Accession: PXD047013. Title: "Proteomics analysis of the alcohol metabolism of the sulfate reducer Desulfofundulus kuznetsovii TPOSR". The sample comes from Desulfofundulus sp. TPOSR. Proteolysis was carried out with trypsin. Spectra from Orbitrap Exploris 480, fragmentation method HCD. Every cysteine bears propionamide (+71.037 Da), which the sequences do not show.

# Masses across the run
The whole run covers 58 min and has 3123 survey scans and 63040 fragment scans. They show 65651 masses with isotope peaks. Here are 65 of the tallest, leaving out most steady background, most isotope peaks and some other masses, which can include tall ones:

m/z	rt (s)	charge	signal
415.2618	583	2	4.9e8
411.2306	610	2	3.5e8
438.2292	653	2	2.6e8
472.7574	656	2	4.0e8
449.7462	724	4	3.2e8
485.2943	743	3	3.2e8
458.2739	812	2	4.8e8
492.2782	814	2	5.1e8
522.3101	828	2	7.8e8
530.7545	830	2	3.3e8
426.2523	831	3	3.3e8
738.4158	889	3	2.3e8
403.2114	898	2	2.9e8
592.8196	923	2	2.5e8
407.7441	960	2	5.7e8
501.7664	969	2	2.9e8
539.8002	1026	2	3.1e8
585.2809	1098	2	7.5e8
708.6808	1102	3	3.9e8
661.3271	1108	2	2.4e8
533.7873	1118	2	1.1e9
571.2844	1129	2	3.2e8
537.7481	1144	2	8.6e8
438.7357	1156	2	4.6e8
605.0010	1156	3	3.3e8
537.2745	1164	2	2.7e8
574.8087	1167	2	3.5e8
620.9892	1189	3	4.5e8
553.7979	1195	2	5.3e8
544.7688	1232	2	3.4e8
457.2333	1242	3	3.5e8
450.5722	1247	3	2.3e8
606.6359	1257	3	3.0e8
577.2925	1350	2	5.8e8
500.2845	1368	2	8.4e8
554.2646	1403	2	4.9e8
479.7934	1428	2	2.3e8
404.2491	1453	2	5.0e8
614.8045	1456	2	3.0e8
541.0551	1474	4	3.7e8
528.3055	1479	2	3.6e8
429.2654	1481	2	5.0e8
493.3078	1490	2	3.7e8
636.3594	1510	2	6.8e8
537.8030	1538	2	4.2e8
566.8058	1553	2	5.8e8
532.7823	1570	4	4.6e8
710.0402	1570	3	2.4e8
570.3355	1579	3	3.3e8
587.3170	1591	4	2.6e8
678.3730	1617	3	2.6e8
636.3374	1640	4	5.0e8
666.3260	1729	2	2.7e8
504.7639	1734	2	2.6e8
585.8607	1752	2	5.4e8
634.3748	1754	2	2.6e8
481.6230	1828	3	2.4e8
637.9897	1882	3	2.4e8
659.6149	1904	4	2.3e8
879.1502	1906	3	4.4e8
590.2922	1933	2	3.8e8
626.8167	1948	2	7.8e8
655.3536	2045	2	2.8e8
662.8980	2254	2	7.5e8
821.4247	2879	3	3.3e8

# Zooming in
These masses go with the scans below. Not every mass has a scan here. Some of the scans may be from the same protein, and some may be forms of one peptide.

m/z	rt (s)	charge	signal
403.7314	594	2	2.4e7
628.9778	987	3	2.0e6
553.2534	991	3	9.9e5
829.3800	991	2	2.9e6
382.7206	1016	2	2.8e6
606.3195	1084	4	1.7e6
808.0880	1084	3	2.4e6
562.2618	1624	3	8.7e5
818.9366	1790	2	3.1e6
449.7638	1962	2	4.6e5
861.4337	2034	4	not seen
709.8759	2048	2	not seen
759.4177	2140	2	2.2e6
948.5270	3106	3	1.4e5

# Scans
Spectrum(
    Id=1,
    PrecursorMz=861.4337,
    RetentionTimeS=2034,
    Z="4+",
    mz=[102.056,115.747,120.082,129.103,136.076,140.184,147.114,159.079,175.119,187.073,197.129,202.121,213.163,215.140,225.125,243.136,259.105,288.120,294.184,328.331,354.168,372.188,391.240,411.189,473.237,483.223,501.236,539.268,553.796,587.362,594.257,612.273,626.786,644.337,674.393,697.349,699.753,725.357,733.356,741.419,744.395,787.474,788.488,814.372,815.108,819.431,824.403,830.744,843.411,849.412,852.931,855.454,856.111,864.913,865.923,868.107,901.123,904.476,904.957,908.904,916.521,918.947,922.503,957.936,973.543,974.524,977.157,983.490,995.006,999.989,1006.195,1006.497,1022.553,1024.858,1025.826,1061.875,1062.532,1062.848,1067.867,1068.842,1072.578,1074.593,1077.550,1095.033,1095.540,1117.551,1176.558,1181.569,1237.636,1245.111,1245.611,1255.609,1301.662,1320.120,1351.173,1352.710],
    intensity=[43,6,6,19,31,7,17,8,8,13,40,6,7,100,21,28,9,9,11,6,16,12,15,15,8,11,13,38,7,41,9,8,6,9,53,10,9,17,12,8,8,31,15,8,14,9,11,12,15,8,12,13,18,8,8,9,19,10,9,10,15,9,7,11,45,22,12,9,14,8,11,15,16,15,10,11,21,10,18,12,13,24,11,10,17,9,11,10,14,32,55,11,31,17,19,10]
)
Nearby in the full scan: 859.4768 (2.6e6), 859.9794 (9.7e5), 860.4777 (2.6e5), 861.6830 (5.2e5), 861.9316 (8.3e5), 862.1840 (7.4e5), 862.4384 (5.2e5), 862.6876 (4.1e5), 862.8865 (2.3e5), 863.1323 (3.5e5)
Peptide matches: {"ELEGSNIVLGAQNM(+15.99)HHAEEGAYTGEISPVMLK via the M+2 peak": "low, 45%", "ELEGSNIVLGAQNMH(+15.99)HAEEGAYTGEISPVMLK via the M+2 peak": "very low, 15%", "ELEGSNIVLGAQNMHH(+15.99)AEEGAYTGEISPVMLK via the M+2 peak": "very low, 15%"}
The fragments leave the site open.
Protein: Triosephosphate isomerase (tpiA, A0A1M6C4Q7, Desulfofundulus thermosubterraneus), if the peptide is right
Peak identities (top candidate):
  215.140 a2
  674.393 y6
  973.543 y9
  102.056 a1
  587.362 y5
  787.474 y7
  136.076 immonium Y
  243.136 b2
  1074.593 y10
  225.125 b2-H2O
  129.103 y1-H2O
  725.357 b7-H2O
  147.114 y1
  354.168 b3-H2O
  411.189 b4-H2O
  391.240 y3
  916.521 y8
  372.188 int GSNI
  294.184 y5(2+)
  288.120 int TGE
  259.105 int GSN
  864.913 b16-H2O(2+)

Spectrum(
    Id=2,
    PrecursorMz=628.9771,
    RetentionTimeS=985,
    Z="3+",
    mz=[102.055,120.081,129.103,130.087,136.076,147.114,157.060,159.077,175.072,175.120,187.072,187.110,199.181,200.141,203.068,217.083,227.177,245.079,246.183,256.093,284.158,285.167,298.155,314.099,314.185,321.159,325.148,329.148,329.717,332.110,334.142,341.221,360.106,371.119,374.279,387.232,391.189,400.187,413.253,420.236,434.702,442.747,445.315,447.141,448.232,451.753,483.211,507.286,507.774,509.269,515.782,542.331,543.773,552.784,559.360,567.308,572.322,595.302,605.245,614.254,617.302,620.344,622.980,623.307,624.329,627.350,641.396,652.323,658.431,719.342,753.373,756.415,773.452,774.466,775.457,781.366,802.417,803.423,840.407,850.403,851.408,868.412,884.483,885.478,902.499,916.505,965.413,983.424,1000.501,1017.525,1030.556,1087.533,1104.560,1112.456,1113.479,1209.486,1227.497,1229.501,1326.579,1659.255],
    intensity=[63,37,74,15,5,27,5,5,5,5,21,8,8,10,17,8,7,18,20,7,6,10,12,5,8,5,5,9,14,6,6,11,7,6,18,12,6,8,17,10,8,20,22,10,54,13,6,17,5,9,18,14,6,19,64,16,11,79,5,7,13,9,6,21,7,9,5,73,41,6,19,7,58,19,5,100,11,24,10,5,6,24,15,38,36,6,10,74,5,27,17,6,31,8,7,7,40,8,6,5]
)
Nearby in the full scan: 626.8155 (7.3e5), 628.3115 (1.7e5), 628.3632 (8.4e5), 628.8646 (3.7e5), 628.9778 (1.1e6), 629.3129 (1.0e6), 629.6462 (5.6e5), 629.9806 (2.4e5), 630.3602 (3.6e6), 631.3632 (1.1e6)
Peptide matches: {"RQYFGESDEDVNAKVK": "high, 99%"}
Protein: Triosephosphate isomerase (tpiA, A0A1M6C4Q7, Desulfofundulus thermosubterraneus)
Peak identities:
  781.366 b6
  595.302 b4
  129.103 y1-H2O
  983.424 b8
  652.323 b5
  559.360 y5
  102.055 immonium E
  773.452 y7
  448.232 b3
  658.431 y6
  1227.497 b10
  885.478 y8-NH3
  120.081 immonium F
  902.499 y8
  1104.560 y10
  1017.525 y9
  147.114 y1
  868.412 b7
  445.315 y4
  187.072 int GE
  623.307 parent-NH3(3+)
  246.183 y2
  442.747 y8-H2O(2+)
  753.373 a6
  552.784 y10(2+)
  374.279 y3
  245.079 int DE
  203.068 int SD
  413.253 int VNAK
  567.308 a4
  884.483 y8-H2O
  130.087 y1-NH3
  542.331 y5-NH3
  329.717 y6(2+)
  451.753 y8(2+)
  617.302 y11(2+)
  387.232 y7(2+)
  298.155 b4(2+)
  420.236 a3
  447.141 int SDED
  840.407 a7
  965.413 b8-H2O
  200.141 int AK
  285.167 b2
  329.148 int DVN
  509.269 y9(2+)
  314.185 int NAK
  434.702 b7(2+)
  400.187 int DVNA
  217.083 int ES
  1112.456 b9
  360.106 int DED
  614.254 b10(2+)
  624.329 a5
  1209.486 b10-H2O
  1087.533 y10-NH3
  483.211 b8-H2O(2+)
  543.773 y10-H2O(2+)
  391.189 b6(2+)
  622.980 parent-H2O(3+)
  719.342 y13(2+)
  1326.579 b11
  332.110 int ESD
  334.142 int FGE
  605.245 b10-H2O(2+)
  1000.501 y9-NH3
  641.396 y6-NH3
  136.076 immonium Y
  314.099 int ESD-H2O
  175.072 int SD-CO
  159.077 int GE-CO

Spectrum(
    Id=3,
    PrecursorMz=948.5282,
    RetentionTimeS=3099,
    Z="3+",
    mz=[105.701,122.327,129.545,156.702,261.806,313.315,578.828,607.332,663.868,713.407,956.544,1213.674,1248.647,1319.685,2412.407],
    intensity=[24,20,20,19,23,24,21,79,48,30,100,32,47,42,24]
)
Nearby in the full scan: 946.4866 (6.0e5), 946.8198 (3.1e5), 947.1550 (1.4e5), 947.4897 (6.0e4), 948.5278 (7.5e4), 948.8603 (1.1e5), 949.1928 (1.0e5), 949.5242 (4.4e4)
Peptide matches: {"RSLAGLSSAELAGLVVAYEPVWAIGTGR": "fairly high, 90%"}
Protein: Triosephosphate isomerase (tpiA, A0A1M6C4Q7, Desulfofundulus thermosubterraneus)
Peak identities:
  956.544 y9
  607.332 b13(2+)
  663.868 b14(2+)
  1248.647 y11
  1319.685 y12
  1213.674 b13
  713.407 b15(2+)
  578.828 b12(2+)

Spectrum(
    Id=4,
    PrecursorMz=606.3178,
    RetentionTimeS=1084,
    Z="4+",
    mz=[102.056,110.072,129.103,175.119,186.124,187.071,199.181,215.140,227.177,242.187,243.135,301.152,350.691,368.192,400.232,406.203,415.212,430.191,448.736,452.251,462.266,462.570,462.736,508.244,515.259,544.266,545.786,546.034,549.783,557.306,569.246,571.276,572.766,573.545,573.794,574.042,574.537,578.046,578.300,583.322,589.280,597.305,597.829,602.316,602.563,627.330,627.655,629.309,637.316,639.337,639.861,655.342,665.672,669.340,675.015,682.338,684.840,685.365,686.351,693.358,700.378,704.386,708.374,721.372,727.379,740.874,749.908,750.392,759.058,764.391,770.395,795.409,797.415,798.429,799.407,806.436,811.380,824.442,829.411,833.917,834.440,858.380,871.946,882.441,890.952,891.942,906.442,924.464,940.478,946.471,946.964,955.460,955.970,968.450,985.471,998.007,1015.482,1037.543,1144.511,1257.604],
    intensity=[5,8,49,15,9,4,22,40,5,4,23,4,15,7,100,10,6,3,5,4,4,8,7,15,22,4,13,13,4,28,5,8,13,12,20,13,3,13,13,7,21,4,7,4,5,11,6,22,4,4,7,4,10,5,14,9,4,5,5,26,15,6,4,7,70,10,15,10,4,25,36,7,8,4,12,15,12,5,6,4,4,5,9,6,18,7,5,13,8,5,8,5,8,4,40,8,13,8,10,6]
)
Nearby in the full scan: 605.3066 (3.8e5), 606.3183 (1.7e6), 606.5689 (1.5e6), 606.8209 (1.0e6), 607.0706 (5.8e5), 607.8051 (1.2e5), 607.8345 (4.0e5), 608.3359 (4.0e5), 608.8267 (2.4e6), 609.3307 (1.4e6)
Peptide matches: {"IEGKDHMLIKIEGEEGKDPQR": "high, 99%"}
Protein: Phenylacetate-coenzyme A ligase (SAMN02745219_00225, A0A1M6APC6, Desulfofundulus thermosubterraneus)
Peak identities:
  400.232 y3
  727.379 y19(3+)
  215.140 a2
  770.395 y20(3+)
  693.358 y12(2+)
  243.135 b2
  199.181 int LI-CO
  515.259 y4
  629.309 y11(2+)
  175.119 y1
  806.436 y14(2+)
  700.378 y6
  749.908 y13(2+)
  350.691 y6(2+)
  508.244 y9(2+)
  675.015 b18(3+)
  572.766 y10(2+)
  545.786 y19(4+)
  1015.482 y9
  578.300 y20(4+) iso1
  578.046 y20(4+)
  924.464 b8
  546.034 y19(4+) iso1
  811.380 b7
  627.330 y16(3+)
  665.672 y17(3+)
  1144.511 y10
  406.203 y7-H2O(2+)
  871.946 y15(2+)
  186.124 int GK
  940.478 y16(2+)
  998.007 y17(2+)
  462.570 y12(3+)
  797.415 b14(2+)
  110.072 immonium H
  1037.543 b9
  639.861 b11(2+)
  583.322 b10(2+)
  462.736 b8(2+)
  829.411 y7
  704.386 b12(2+)
  415.212 y7(2+)
  1257.604 y11
  906.442 b8-H2O
  227.177 int LI
  102.056 immonium E
  187.071 int EG
  242.187 int IK
  708.374 y18(3+)
  301.152 int GKD
  684.840 y12-NH3(2+)
  430.191 int EGKD

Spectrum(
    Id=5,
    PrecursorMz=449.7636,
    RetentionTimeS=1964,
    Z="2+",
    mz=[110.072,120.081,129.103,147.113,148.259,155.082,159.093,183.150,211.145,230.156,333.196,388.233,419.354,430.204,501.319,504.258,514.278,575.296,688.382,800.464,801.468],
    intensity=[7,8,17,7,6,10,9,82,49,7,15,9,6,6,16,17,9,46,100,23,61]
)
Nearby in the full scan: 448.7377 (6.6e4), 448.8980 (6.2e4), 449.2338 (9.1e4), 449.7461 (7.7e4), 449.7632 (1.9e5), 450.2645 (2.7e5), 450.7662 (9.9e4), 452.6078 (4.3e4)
Peptide matches: {"PLLAGNWK": "high, 99%"}
Protein: Triosephosphate isomerase (tpiA, A0A1M6C4Q7, Desulfofundulus thermosubterraneus)
Peak identities:
  688.382 y6
  183.150 a2
  801.468 y7
  211.145 b2
  575.296 y5
  504.258 y4
  129.103 y1-H2O
  333.196 y2
  159.093 immonium W
  147.113 y1

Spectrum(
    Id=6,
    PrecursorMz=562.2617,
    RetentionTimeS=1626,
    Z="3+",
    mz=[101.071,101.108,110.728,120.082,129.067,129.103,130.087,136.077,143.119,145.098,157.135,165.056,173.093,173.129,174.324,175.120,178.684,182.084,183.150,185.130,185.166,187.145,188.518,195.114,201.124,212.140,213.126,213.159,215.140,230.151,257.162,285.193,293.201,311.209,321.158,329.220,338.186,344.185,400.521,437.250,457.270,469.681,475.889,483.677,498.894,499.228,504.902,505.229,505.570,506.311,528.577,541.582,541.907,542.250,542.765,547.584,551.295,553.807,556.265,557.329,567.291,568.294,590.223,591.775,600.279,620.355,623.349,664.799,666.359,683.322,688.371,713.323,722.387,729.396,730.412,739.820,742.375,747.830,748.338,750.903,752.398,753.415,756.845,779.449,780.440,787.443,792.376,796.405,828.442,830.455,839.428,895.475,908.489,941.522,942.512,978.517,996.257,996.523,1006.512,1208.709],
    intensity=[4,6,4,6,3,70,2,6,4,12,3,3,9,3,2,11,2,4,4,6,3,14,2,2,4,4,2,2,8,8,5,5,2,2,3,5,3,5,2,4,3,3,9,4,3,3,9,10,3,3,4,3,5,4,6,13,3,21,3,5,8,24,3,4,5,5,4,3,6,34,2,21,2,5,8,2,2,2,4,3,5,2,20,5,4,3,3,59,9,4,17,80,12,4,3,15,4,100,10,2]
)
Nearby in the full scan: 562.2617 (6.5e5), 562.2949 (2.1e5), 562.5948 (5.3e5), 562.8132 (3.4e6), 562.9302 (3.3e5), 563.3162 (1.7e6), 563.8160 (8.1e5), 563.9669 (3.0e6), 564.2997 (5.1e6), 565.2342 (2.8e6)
Peptide matches: {"TASPEDAQQVNAFIR with a calcium ion in place of two protons (+37.947 Da); the site is not settled": "low, 40%"}
Protein: Triosephosphate isomerase (tpiA, A0A1M6C4Q7, Desulfofundulus thermosubterraneus), if the peptide is right
Peak identities:
  713.323 y12(2+)
  756.845 y13(2+)
  145.098 a2
  175.120 y1
  475.889 y12(3+)
  504.902 y13(3+)
  173.093 b2
  120.082 immonium F
  620.355 y5
  600.279 y10(2+)
  830.455 y7-NH3
  748.338 y13-NH3(2+)
  101.071 immonium Q
  528.577 y14(3+)
  506.311 y4
  664.799 y11(2+)

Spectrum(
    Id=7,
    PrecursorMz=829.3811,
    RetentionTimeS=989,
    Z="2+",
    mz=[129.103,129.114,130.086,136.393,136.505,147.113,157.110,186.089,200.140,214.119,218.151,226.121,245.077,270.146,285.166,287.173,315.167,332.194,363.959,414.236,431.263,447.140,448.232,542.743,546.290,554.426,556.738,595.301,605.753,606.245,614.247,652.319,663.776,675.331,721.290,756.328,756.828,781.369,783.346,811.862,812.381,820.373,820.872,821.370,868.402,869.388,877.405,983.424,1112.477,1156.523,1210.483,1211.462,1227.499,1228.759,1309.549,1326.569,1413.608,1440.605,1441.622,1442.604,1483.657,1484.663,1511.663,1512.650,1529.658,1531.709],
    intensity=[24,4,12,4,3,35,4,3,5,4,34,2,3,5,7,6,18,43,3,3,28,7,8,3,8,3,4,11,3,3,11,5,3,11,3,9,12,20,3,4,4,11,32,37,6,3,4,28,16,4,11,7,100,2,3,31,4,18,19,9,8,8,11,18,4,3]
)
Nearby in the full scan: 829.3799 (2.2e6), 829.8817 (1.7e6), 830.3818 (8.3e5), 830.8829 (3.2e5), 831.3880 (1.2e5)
Against scan 2, this peptide measures about 227.16 Da lighter. Recurring here: that scan's b6, b7, b8, b9, b10, b10(2+), b11 and y1. Shifted by that mass: scan 2's y4 to 218.151 (y2 here), y5 to 332.194 (y3 here), y6 to 431.263 (y4 here), y7 to 546.290 (y5 here), y8 to 675.331 (y6 here).
Peptide matches: {"RQYFGESDEDVNAK": "high, 99%"}
Protein: Triosephosphate isomerase (tpiA, A0A1M6C4Q7, Desulfofundulus thermosubterraneus)
Peak identities:
  1227.499 b10
  332.194 y3
  821.370 parent-NH3(2+) iso1
  147.113 y1
  218.151 y2
  820.872 parent-NH3(2+)
  1326.569 b11
  431.263 y4
  983.424 b8
  129.103 y1-H2O
  781.369 b6
  1440.605 b12
  315.167 y3-NH3
  1112.477 b9
  756.828 b13(2+) iso1
  130.086 y1-NH3
  614.247 b10(2+)
  1511.663 b13
  595.301 b4
  675.331 y6
  1210.483 b10-NH3
  820.373 parent-H2O(2+)
  756.328 b13(2+)
  1484.663 y13-H2O iso1
  546.290 y5
  1483.657 y13-H2O
  448.232 b3
  447.140 int SDED
  285.166 b2
  868.402 b7
  652.319 b5
  200.140 y2-H2O
  877.405 y8
  556.738 b9(2+)
  214.119 int VN
  129.114 a1
  414.236 y4-NH3
  245.077 int DE
  663.776 b11(2+)
  1309.549 b11-NH3
  186.089 int NA

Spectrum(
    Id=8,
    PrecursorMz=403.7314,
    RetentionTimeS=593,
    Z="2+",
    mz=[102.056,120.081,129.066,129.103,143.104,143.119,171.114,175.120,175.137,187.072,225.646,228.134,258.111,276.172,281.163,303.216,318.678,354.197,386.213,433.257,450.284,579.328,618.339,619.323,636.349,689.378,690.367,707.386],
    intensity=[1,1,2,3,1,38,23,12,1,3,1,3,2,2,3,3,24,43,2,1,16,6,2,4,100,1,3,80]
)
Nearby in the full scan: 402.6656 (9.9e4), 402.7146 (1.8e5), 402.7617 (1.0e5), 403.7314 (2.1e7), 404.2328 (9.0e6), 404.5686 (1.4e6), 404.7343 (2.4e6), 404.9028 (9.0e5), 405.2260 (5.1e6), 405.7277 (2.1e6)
Peptide matches: {"VAGEFKR": "high, 99%"}
Protein: Phenylacetate-coenzyme A ligase (SAMN02745219_00225, A0A1M6APC6, Desulfofundulus thermosubterraneus)
Peak identities:
  636.349 y5
  707.386 y6
  354.197 y6(2+)
  143.119 a2
  318.678 y5(2+)
  171.114 b2
  450.284 y3
  175.120 y1
  579.328 y4
  619.323 y5-NH3
  303.216 y2
  690.367 y6-NH3
  281.163 y4-H2O(2+)
  228.134 b3
  187.072 int GE
  129.066 int AG
  258.111 int AGE
  618.339 y5-H2O
  276.172 int FK
  120.081 immonium F
  433.257 y3-NH3
  689.378 y6-H2O
  102.056 immonium E

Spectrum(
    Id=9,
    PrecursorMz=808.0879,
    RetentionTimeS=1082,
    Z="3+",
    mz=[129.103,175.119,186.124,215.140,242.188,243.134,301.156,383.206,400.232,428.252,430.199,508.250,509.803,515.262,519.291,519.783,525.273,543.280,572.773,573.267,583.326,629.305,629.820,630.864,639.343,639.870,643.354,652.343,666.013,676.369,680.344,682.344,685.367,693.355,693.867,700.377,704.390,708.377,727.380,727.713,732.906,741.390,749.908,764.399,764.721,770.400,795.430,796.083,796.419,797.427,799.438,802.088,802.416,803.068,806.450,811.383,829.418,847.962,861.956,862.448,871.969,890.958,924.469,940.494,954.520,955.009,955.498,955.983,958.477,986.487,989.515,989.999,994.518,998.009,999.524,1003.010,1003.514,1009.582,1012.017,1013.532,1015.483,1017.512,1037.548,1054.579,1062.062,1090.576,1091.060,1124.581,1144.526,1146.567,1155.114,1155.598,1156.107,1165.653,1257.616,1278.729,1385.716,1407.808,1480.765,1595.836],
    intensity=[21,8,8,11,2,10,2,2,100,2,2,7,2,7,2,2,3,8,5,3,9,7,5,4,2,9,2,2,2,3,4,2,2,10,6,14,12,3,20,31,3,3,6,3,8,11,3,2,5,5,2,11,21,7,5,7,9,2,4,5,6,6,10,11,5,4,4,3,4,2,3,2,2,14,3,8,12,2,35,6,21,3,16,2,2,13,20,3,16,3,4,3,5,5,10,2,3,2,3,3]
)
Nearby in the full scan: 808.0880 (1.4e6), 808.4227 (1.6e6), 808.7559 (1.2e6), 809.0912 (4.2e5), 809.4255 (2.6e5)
Same neutral mass as scan 4, at another charge and at about the same time. Shared peaks include that scan's y12(2+), y13(2+), y14(2+), y16(2+), y17(2+), y18(3+), y19(3+) and y20(3+).
Peptide matches: {"IEGKDHMLIKIEGEEGKDPQR": "high, 99%"}
Protein: Phenylacetate-coenzyme A ligase (SAMN02745219_00225, A0A1M6APC6, Desulfofundulus thermosubterraneus)
Peak identities:
  400.232 y3
  1012.017 b18(2+)
  727.713 y19(3+) iso1
  802.416 parent-NH3(3+)
  1015.483 y9
  727.380 y19(3+)
  1144.526 y10
  1037.548 b9
  700.377 y6
  998.009 y17(2+)
  1090.576 y19(2+)
  1003.514 b18-NH3(2+)
  704.390 b12(2+)
  940.494 y16(2+)
  770.400 y20(3+)
  802.088 parent-H2O(3+)
  215.140 a2
  693.355 y12(2+)
  243.134 b2
  924.469 b8
  1257.616 y11
  583.326 b10(2+)
  829.418 y7
  639.870 b11(2+)
  186.124 int GK
  1003.010 b18-H2O(2+)
  543.280 b5
  175.119 y1
  629.305 y11(2+)
  508.250 y9(2+)
  811.383 b7
  515.262 y4
  871.969 y15(2+)
  749.908 y13(2+)
  797.427 b14(2+)
  1165.653 b10
  572.773 y10(2+)
  954.520 b17(2+)
  806.450 y14(2+)
  958.477 y8
  680.344 b6
  861.956 b15(2+)
  630.864 b11-H2O(2+)
  732.906 b13(2+)
  1385.716 y12
  1146.567 y20-NH3(2+)
  525.273 b5-H2O
  989.515 y17-NH3(2+)
  1480.765 y13-H2O
  708.377 y18(3+)
  741.390 y13-NH3(2+)
  1124.581 b20(2+)
  430.199 int EGKD
  1278.729 b11
  652.343 a6
  643.354 y5
  1062.062 y18(2+)
  383.206 y3-NH3
  428.252 b4
  242.188 int IK

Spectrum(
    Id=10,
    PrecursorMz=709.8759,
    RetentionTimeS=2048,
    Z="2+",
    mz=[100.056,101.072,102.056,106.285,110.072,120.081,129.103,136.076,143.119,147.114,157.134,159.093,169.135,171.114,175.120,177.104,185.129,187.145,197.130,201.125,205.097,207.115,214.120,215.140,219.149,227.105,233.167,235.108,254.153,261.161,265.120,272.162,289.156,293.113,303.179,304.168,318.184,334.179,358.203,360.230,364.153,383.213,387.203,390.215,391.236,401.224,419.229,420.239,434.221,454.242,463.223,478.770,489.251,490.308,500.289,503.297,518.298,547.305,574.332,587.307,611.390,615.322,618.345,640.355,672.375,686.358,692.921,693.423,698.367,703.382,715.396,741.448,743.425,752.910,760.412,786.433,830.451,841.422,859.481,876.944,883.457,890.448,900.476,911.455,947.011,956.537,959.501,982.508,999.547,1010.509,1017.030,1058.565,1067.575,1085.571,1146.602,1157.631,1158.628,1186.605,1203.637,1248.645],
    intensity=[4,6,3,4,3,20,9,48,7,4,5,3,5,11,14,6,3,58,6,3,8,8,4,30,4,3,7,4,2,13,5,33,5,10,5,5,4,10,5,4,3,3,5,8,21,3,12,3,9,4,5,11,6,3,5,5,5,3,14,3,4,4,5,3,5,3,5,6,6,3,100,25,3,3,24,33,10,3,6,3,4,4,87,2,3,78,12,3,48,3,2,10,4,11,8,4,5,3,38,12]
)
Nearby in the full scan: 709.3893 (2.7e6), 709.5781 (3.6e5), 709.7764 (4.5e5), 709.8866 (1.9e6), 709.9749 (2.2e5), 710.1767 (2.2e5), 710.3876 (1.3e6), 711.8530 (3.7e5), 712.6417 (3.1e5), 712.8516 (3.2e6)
Peptide matches: {"VAYEPVWAIGTGR": "high, 99%"}
Protein: Triosephosphate isomerase (tpiA, A0A1M6C4Q7, Desulfofundulus thermosubterraneus)
Peak identities:
  956.537 y9
  136.076 immonium Y
  272.162 int IGT
  760.412 y7
  175.120 y1
  574.332 y6
  1248.645 y11
  478.770 y9(2+)
  1085.571 y10
  171.114 b2
  334.179 b3
  390.215 y4
  143.119 a2
  859.481 y8
  503.297 y5
  463.223 b4
  1067.575 y10-H2O
  102.056 immonium E
  383.213 int PVW
  364.153 int AYE
  159.093 immonium W
  254.153 int IGT-H2O

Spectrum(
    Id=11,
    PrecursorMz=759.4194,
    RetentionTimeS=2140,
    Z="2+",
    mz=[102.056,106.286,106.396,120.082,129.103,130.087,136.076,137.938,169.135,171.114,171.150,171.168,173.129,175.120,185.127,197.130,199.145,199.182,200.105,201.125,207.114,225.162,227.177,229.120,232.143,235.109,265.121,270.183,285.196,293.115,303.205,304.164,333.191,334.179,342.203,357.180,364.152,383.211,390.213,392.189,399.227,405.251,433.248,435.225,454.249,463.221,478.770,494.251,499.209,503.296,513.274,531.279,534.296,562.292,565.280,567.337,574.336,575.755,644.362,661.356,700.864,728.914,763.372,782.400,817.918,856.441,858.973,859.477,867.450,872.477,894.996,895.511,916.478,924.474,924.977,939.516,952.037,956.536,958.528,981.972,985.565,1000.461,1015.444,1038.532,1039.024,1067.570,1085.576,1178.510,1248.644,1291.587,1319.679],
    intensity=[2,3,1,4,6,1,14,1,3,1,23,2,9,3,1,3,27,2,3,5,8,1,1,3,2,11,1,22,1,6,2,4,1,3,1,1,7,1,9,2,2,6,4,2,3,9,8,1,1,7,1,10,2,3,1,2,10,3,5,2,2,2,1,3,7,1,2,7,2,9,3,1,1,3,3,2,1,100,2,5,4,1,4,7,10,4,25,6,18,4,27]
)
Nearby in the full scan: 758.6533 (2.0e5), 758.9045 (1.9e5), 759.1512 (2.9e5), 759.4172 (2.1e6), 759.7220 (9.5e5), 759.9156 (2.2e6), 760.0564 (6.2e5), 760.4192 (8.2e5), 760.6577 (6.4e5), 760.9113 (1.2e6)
Compared with scan 10, this peptide measures about 99.09 Da heavier. The peaks in common include scan 10's y4, y5, y6, y8, y9, y9(2+), y10 and y11.
Peptide matches: {"VVAYEPVWAIGTGR": "fairly high, 90%"}
Protein: Triosephosphate isomerase (tpiA, A0A1M6C4Q7, Desulfofundulus thermosubterraneus)
Peak identities:
  956.536 y9
  199.145 b2
  1319.679 y12
  1085.576 y10
  171.150 a2
  270.183 b3
  1248.644 y11
  136.076 immonium Y
  235.109 int AY
  574.336 y6
  463.221 int VAYE
  390.213 y4
  478.770 y9(2+)
  207.114 int AY-CO
  364.152 int AYE
  503.296 y5
  859.477 y8
  293.115 int YE
  405.251 a4
  433.248 b4
  1067.570 y10-H2O
  334.179 int VAY
  169.135 int PV-CO
  562.292 b5
  175.120 y1
  197.130 int PV
  454.249 int PVWA
  700.864 y13-H2O(2+)
  102.056 immonium E
  232.143 y2
  534.296 y10-H2O(2+)
  939.516 y9-NH3
  265.121 int YE-CO
  383.211 int PVW
  171.114 int VA
  333.191 y3

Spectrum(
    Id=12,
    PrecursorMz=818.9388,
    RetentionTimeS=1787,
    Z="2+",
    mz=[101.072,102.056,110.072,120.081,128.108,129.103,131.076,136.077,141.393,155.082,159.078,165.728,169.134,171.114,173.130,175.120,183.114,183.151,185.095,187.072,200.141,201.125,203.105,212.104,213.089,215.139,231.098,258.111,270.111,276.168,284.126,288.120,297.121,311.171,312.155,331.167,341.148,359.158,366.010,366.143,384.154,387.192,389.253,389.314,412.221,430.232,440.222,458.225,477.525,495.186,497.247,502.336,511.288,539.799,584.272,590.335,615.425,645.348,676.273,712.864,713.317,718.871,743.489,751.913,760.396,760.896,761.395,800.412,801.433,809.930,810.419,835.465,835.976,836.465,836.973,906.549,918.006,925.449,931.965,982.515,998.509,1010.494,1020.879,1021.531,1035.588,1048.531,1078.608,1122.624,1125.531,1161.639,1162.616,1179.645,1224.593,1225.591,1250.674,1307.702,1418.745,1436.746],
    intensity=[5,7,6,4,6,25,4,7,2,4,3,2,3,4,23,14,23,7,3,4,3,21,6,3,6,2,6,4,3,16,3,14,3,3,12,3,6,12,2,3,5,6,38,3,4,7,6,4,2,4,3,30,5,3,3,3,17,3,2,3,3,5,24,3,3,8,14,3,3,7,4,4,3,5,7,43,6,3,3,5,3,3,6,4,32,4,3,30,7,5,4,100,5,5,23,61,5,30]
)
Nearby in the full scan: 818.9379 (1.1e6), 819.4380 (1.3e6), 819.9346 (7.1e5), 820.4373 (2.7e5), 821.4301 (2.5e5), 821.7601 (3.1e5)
Peptide matches: {"VTEGAGSEYQIILTR": "high, 99%"}
Protein: Phenylacetate-coenzyme A ligase (SAMN02745219_00225, A0A1M6APC6, Desulfofundulus thermosubterraneus)
Peak identities:
  1179.645 y10
  1307.702 y12
  906.549 y7
  389.253 y3
  1035.588 y8
  1436.746 y13
  1122.624 y9
  502.336 y4
  743.489 y6
  1250.674 y11
  183.114 b2-H2O
  173.130 a2
  201.125 b2
  615.425 y5
  276.168 y2
  288.120 int TEG
  761.395 y14-NH3(2+) iso1
  175.120 y1
  312.155 b3-H2O
  359.158 int TEGA
  760.896 y14-NH3(2+)
  102.056 immonium E
  430.232 a5
  809.930 parent-H2O(2+)
  136.077 immonium Y
  231.098 int TE
  440.222 b5-H2O
  387.192 b4
  203.105 int TE-CO
  213.089 int TE-H2O
  1418.745 y13-H2O
  101.072 immonium Q
  718.871 y13(2+)
  1161.639 y10-H2O
  458.225 b5
  187.072 int EG
  810.419 parent-NH3(2+)
  258.111 int EGA
  1162.616 y10-NH3
  760.396 y14-H2O(2+)
  645.348 y12-H2O(2+)
  713.317 b8-H2O
  159.078 int EG-CO
  270.111 int TEG-H2O
  584.272 b7-H2O
  215.139 int LT

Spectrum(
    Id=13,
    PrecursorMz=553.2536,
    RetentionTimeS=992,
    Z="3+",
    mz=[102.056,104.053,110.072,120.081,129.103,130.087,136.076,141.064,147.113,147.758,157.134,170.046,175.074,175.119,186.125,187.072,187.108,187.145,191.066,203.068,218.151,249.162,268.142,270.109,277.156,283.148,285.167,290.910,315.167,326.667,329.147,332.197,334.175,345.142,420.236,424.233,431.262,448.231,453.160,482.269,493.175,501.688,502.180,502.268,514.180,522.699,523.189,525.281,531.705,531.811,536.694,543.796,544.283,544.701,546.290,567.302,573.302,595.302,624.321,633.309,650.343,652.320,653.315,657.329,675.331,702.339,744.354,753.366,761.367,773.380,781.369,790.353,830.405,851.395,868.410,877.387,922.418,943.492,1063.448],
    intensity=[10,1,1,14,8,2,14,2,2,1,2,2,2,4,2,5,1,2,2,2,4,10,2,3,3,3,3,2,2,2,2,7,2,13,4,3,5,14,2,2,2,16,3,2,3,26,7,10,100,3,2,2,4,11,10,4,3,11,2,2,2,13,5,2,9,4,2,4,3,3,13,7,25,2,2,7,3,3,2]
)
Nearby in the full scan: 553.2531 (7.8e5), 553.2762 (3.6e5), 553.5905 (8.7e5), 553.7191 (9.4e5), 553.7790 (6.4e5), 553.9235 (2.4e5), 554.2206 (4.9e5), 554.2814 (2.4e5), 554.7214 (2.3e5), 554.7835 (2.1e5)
Same neutral mass as scan 7, in a different charge state and at about the same time. The peaks in common include that scan's b7, y1, y2, y3, y4, y5, y6 and y8.
Peptide matches: {"RQYFGESDEDVNAK": "high, 99%"}
Protein: Triosephosphate isomerase (tpiA, A0A1M6C4Q7, Desulfofundulus thermosubterraneus)
Peak identities:
  136.076 immonium Y
  448.231 b3
  120.081 immonium F
  652.320 b5
  781.369 b6
  595.302 b4
  546.290 y5
  102.056 immonium E
  675.331 y6
  129.103 y1-H2O
  790.353 y7
  877.387 y8
  332.197 y3
  431.262 y4
  218.151 y2
  567.302 a4
  753.366 a6
  420.236 a3
  285.167 b2
  657.329 y6-H2O
  147.113 y1
  1063.448 y10
  315.167 y3-NH3
  130.087 y1-NH3
  868.410 b7
  268.142 b2-NH3
  329.147 int DVN
  326.667 b5(2+)

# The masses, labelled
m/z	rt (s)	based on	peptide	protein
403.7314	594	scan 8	VAGEFKR	Phenylacetate-coenzyme A ligase (A0A1M6APC6)
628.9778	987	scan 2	RQYFGESDEDVNAKVK	tpiA
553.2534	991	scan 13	RQYFGESDEDVNAK	tpiA
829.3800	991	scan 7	RQYFGESDEDVNAK	tpiA
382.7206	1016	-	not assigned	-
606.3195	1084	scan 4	IEGKDHMLIKIEGEEGKDPQR	Phenylacetate-coenzyme A ligase (A0A1M6APC6)
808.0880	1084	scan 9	IEGKDHMLIKIEGEEGKDPQR	Phenylacetate-coenzyme A ligase (A0A1M6APC6)
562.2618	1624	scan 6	TASPEDAQQVNAFIR, carrying a calcium ion in place of two protons (+37.947 Da) at an undetermined site (only a guess)	tpiA, if the peptide is right
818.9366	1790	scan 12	VTEGAGSEYQIILTR	Phenylacetate-coenzyme A ligase (A0A1M6APC6)
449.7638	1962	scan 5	PLLAGNWK	tpiA
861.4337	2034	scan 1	ELEGSNIVLGAQNM(+15.99)HHAEEGAYTGEISPVMLK via the M+2 peak (only a guess)	tpiA, if the peptide is right
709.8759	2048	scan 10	VAYEPVWAIGTGR	tpiA
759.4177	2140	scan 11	VVAYEPVWAIGTGR	tpiA
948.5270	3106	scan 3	RSLAGLSSAELAGLVVAYEPVWAIGTGR	tpiA

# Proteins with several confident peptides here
- Scans 2, 3, 5, 7, 10, 11 and 13: 6 peptides of Triosephosphate isomerase (tpiA, A0A1M6C4Q7, Desulfofundulus thermosubterraneus). These scans cover residues 4-11, 99-114 and 149-176 of its 253 residues. Scans 1 and 6 may belong here too.
- Scans 4, 8, 9 and 12: 3 peptides of Phenylacetate-coenzyme A ligase (SAMN02745219_00225, A0A1M6APC6, Desulfofundulus thermosubterraneus). These scans cover residues 350-392 of its 428 residues.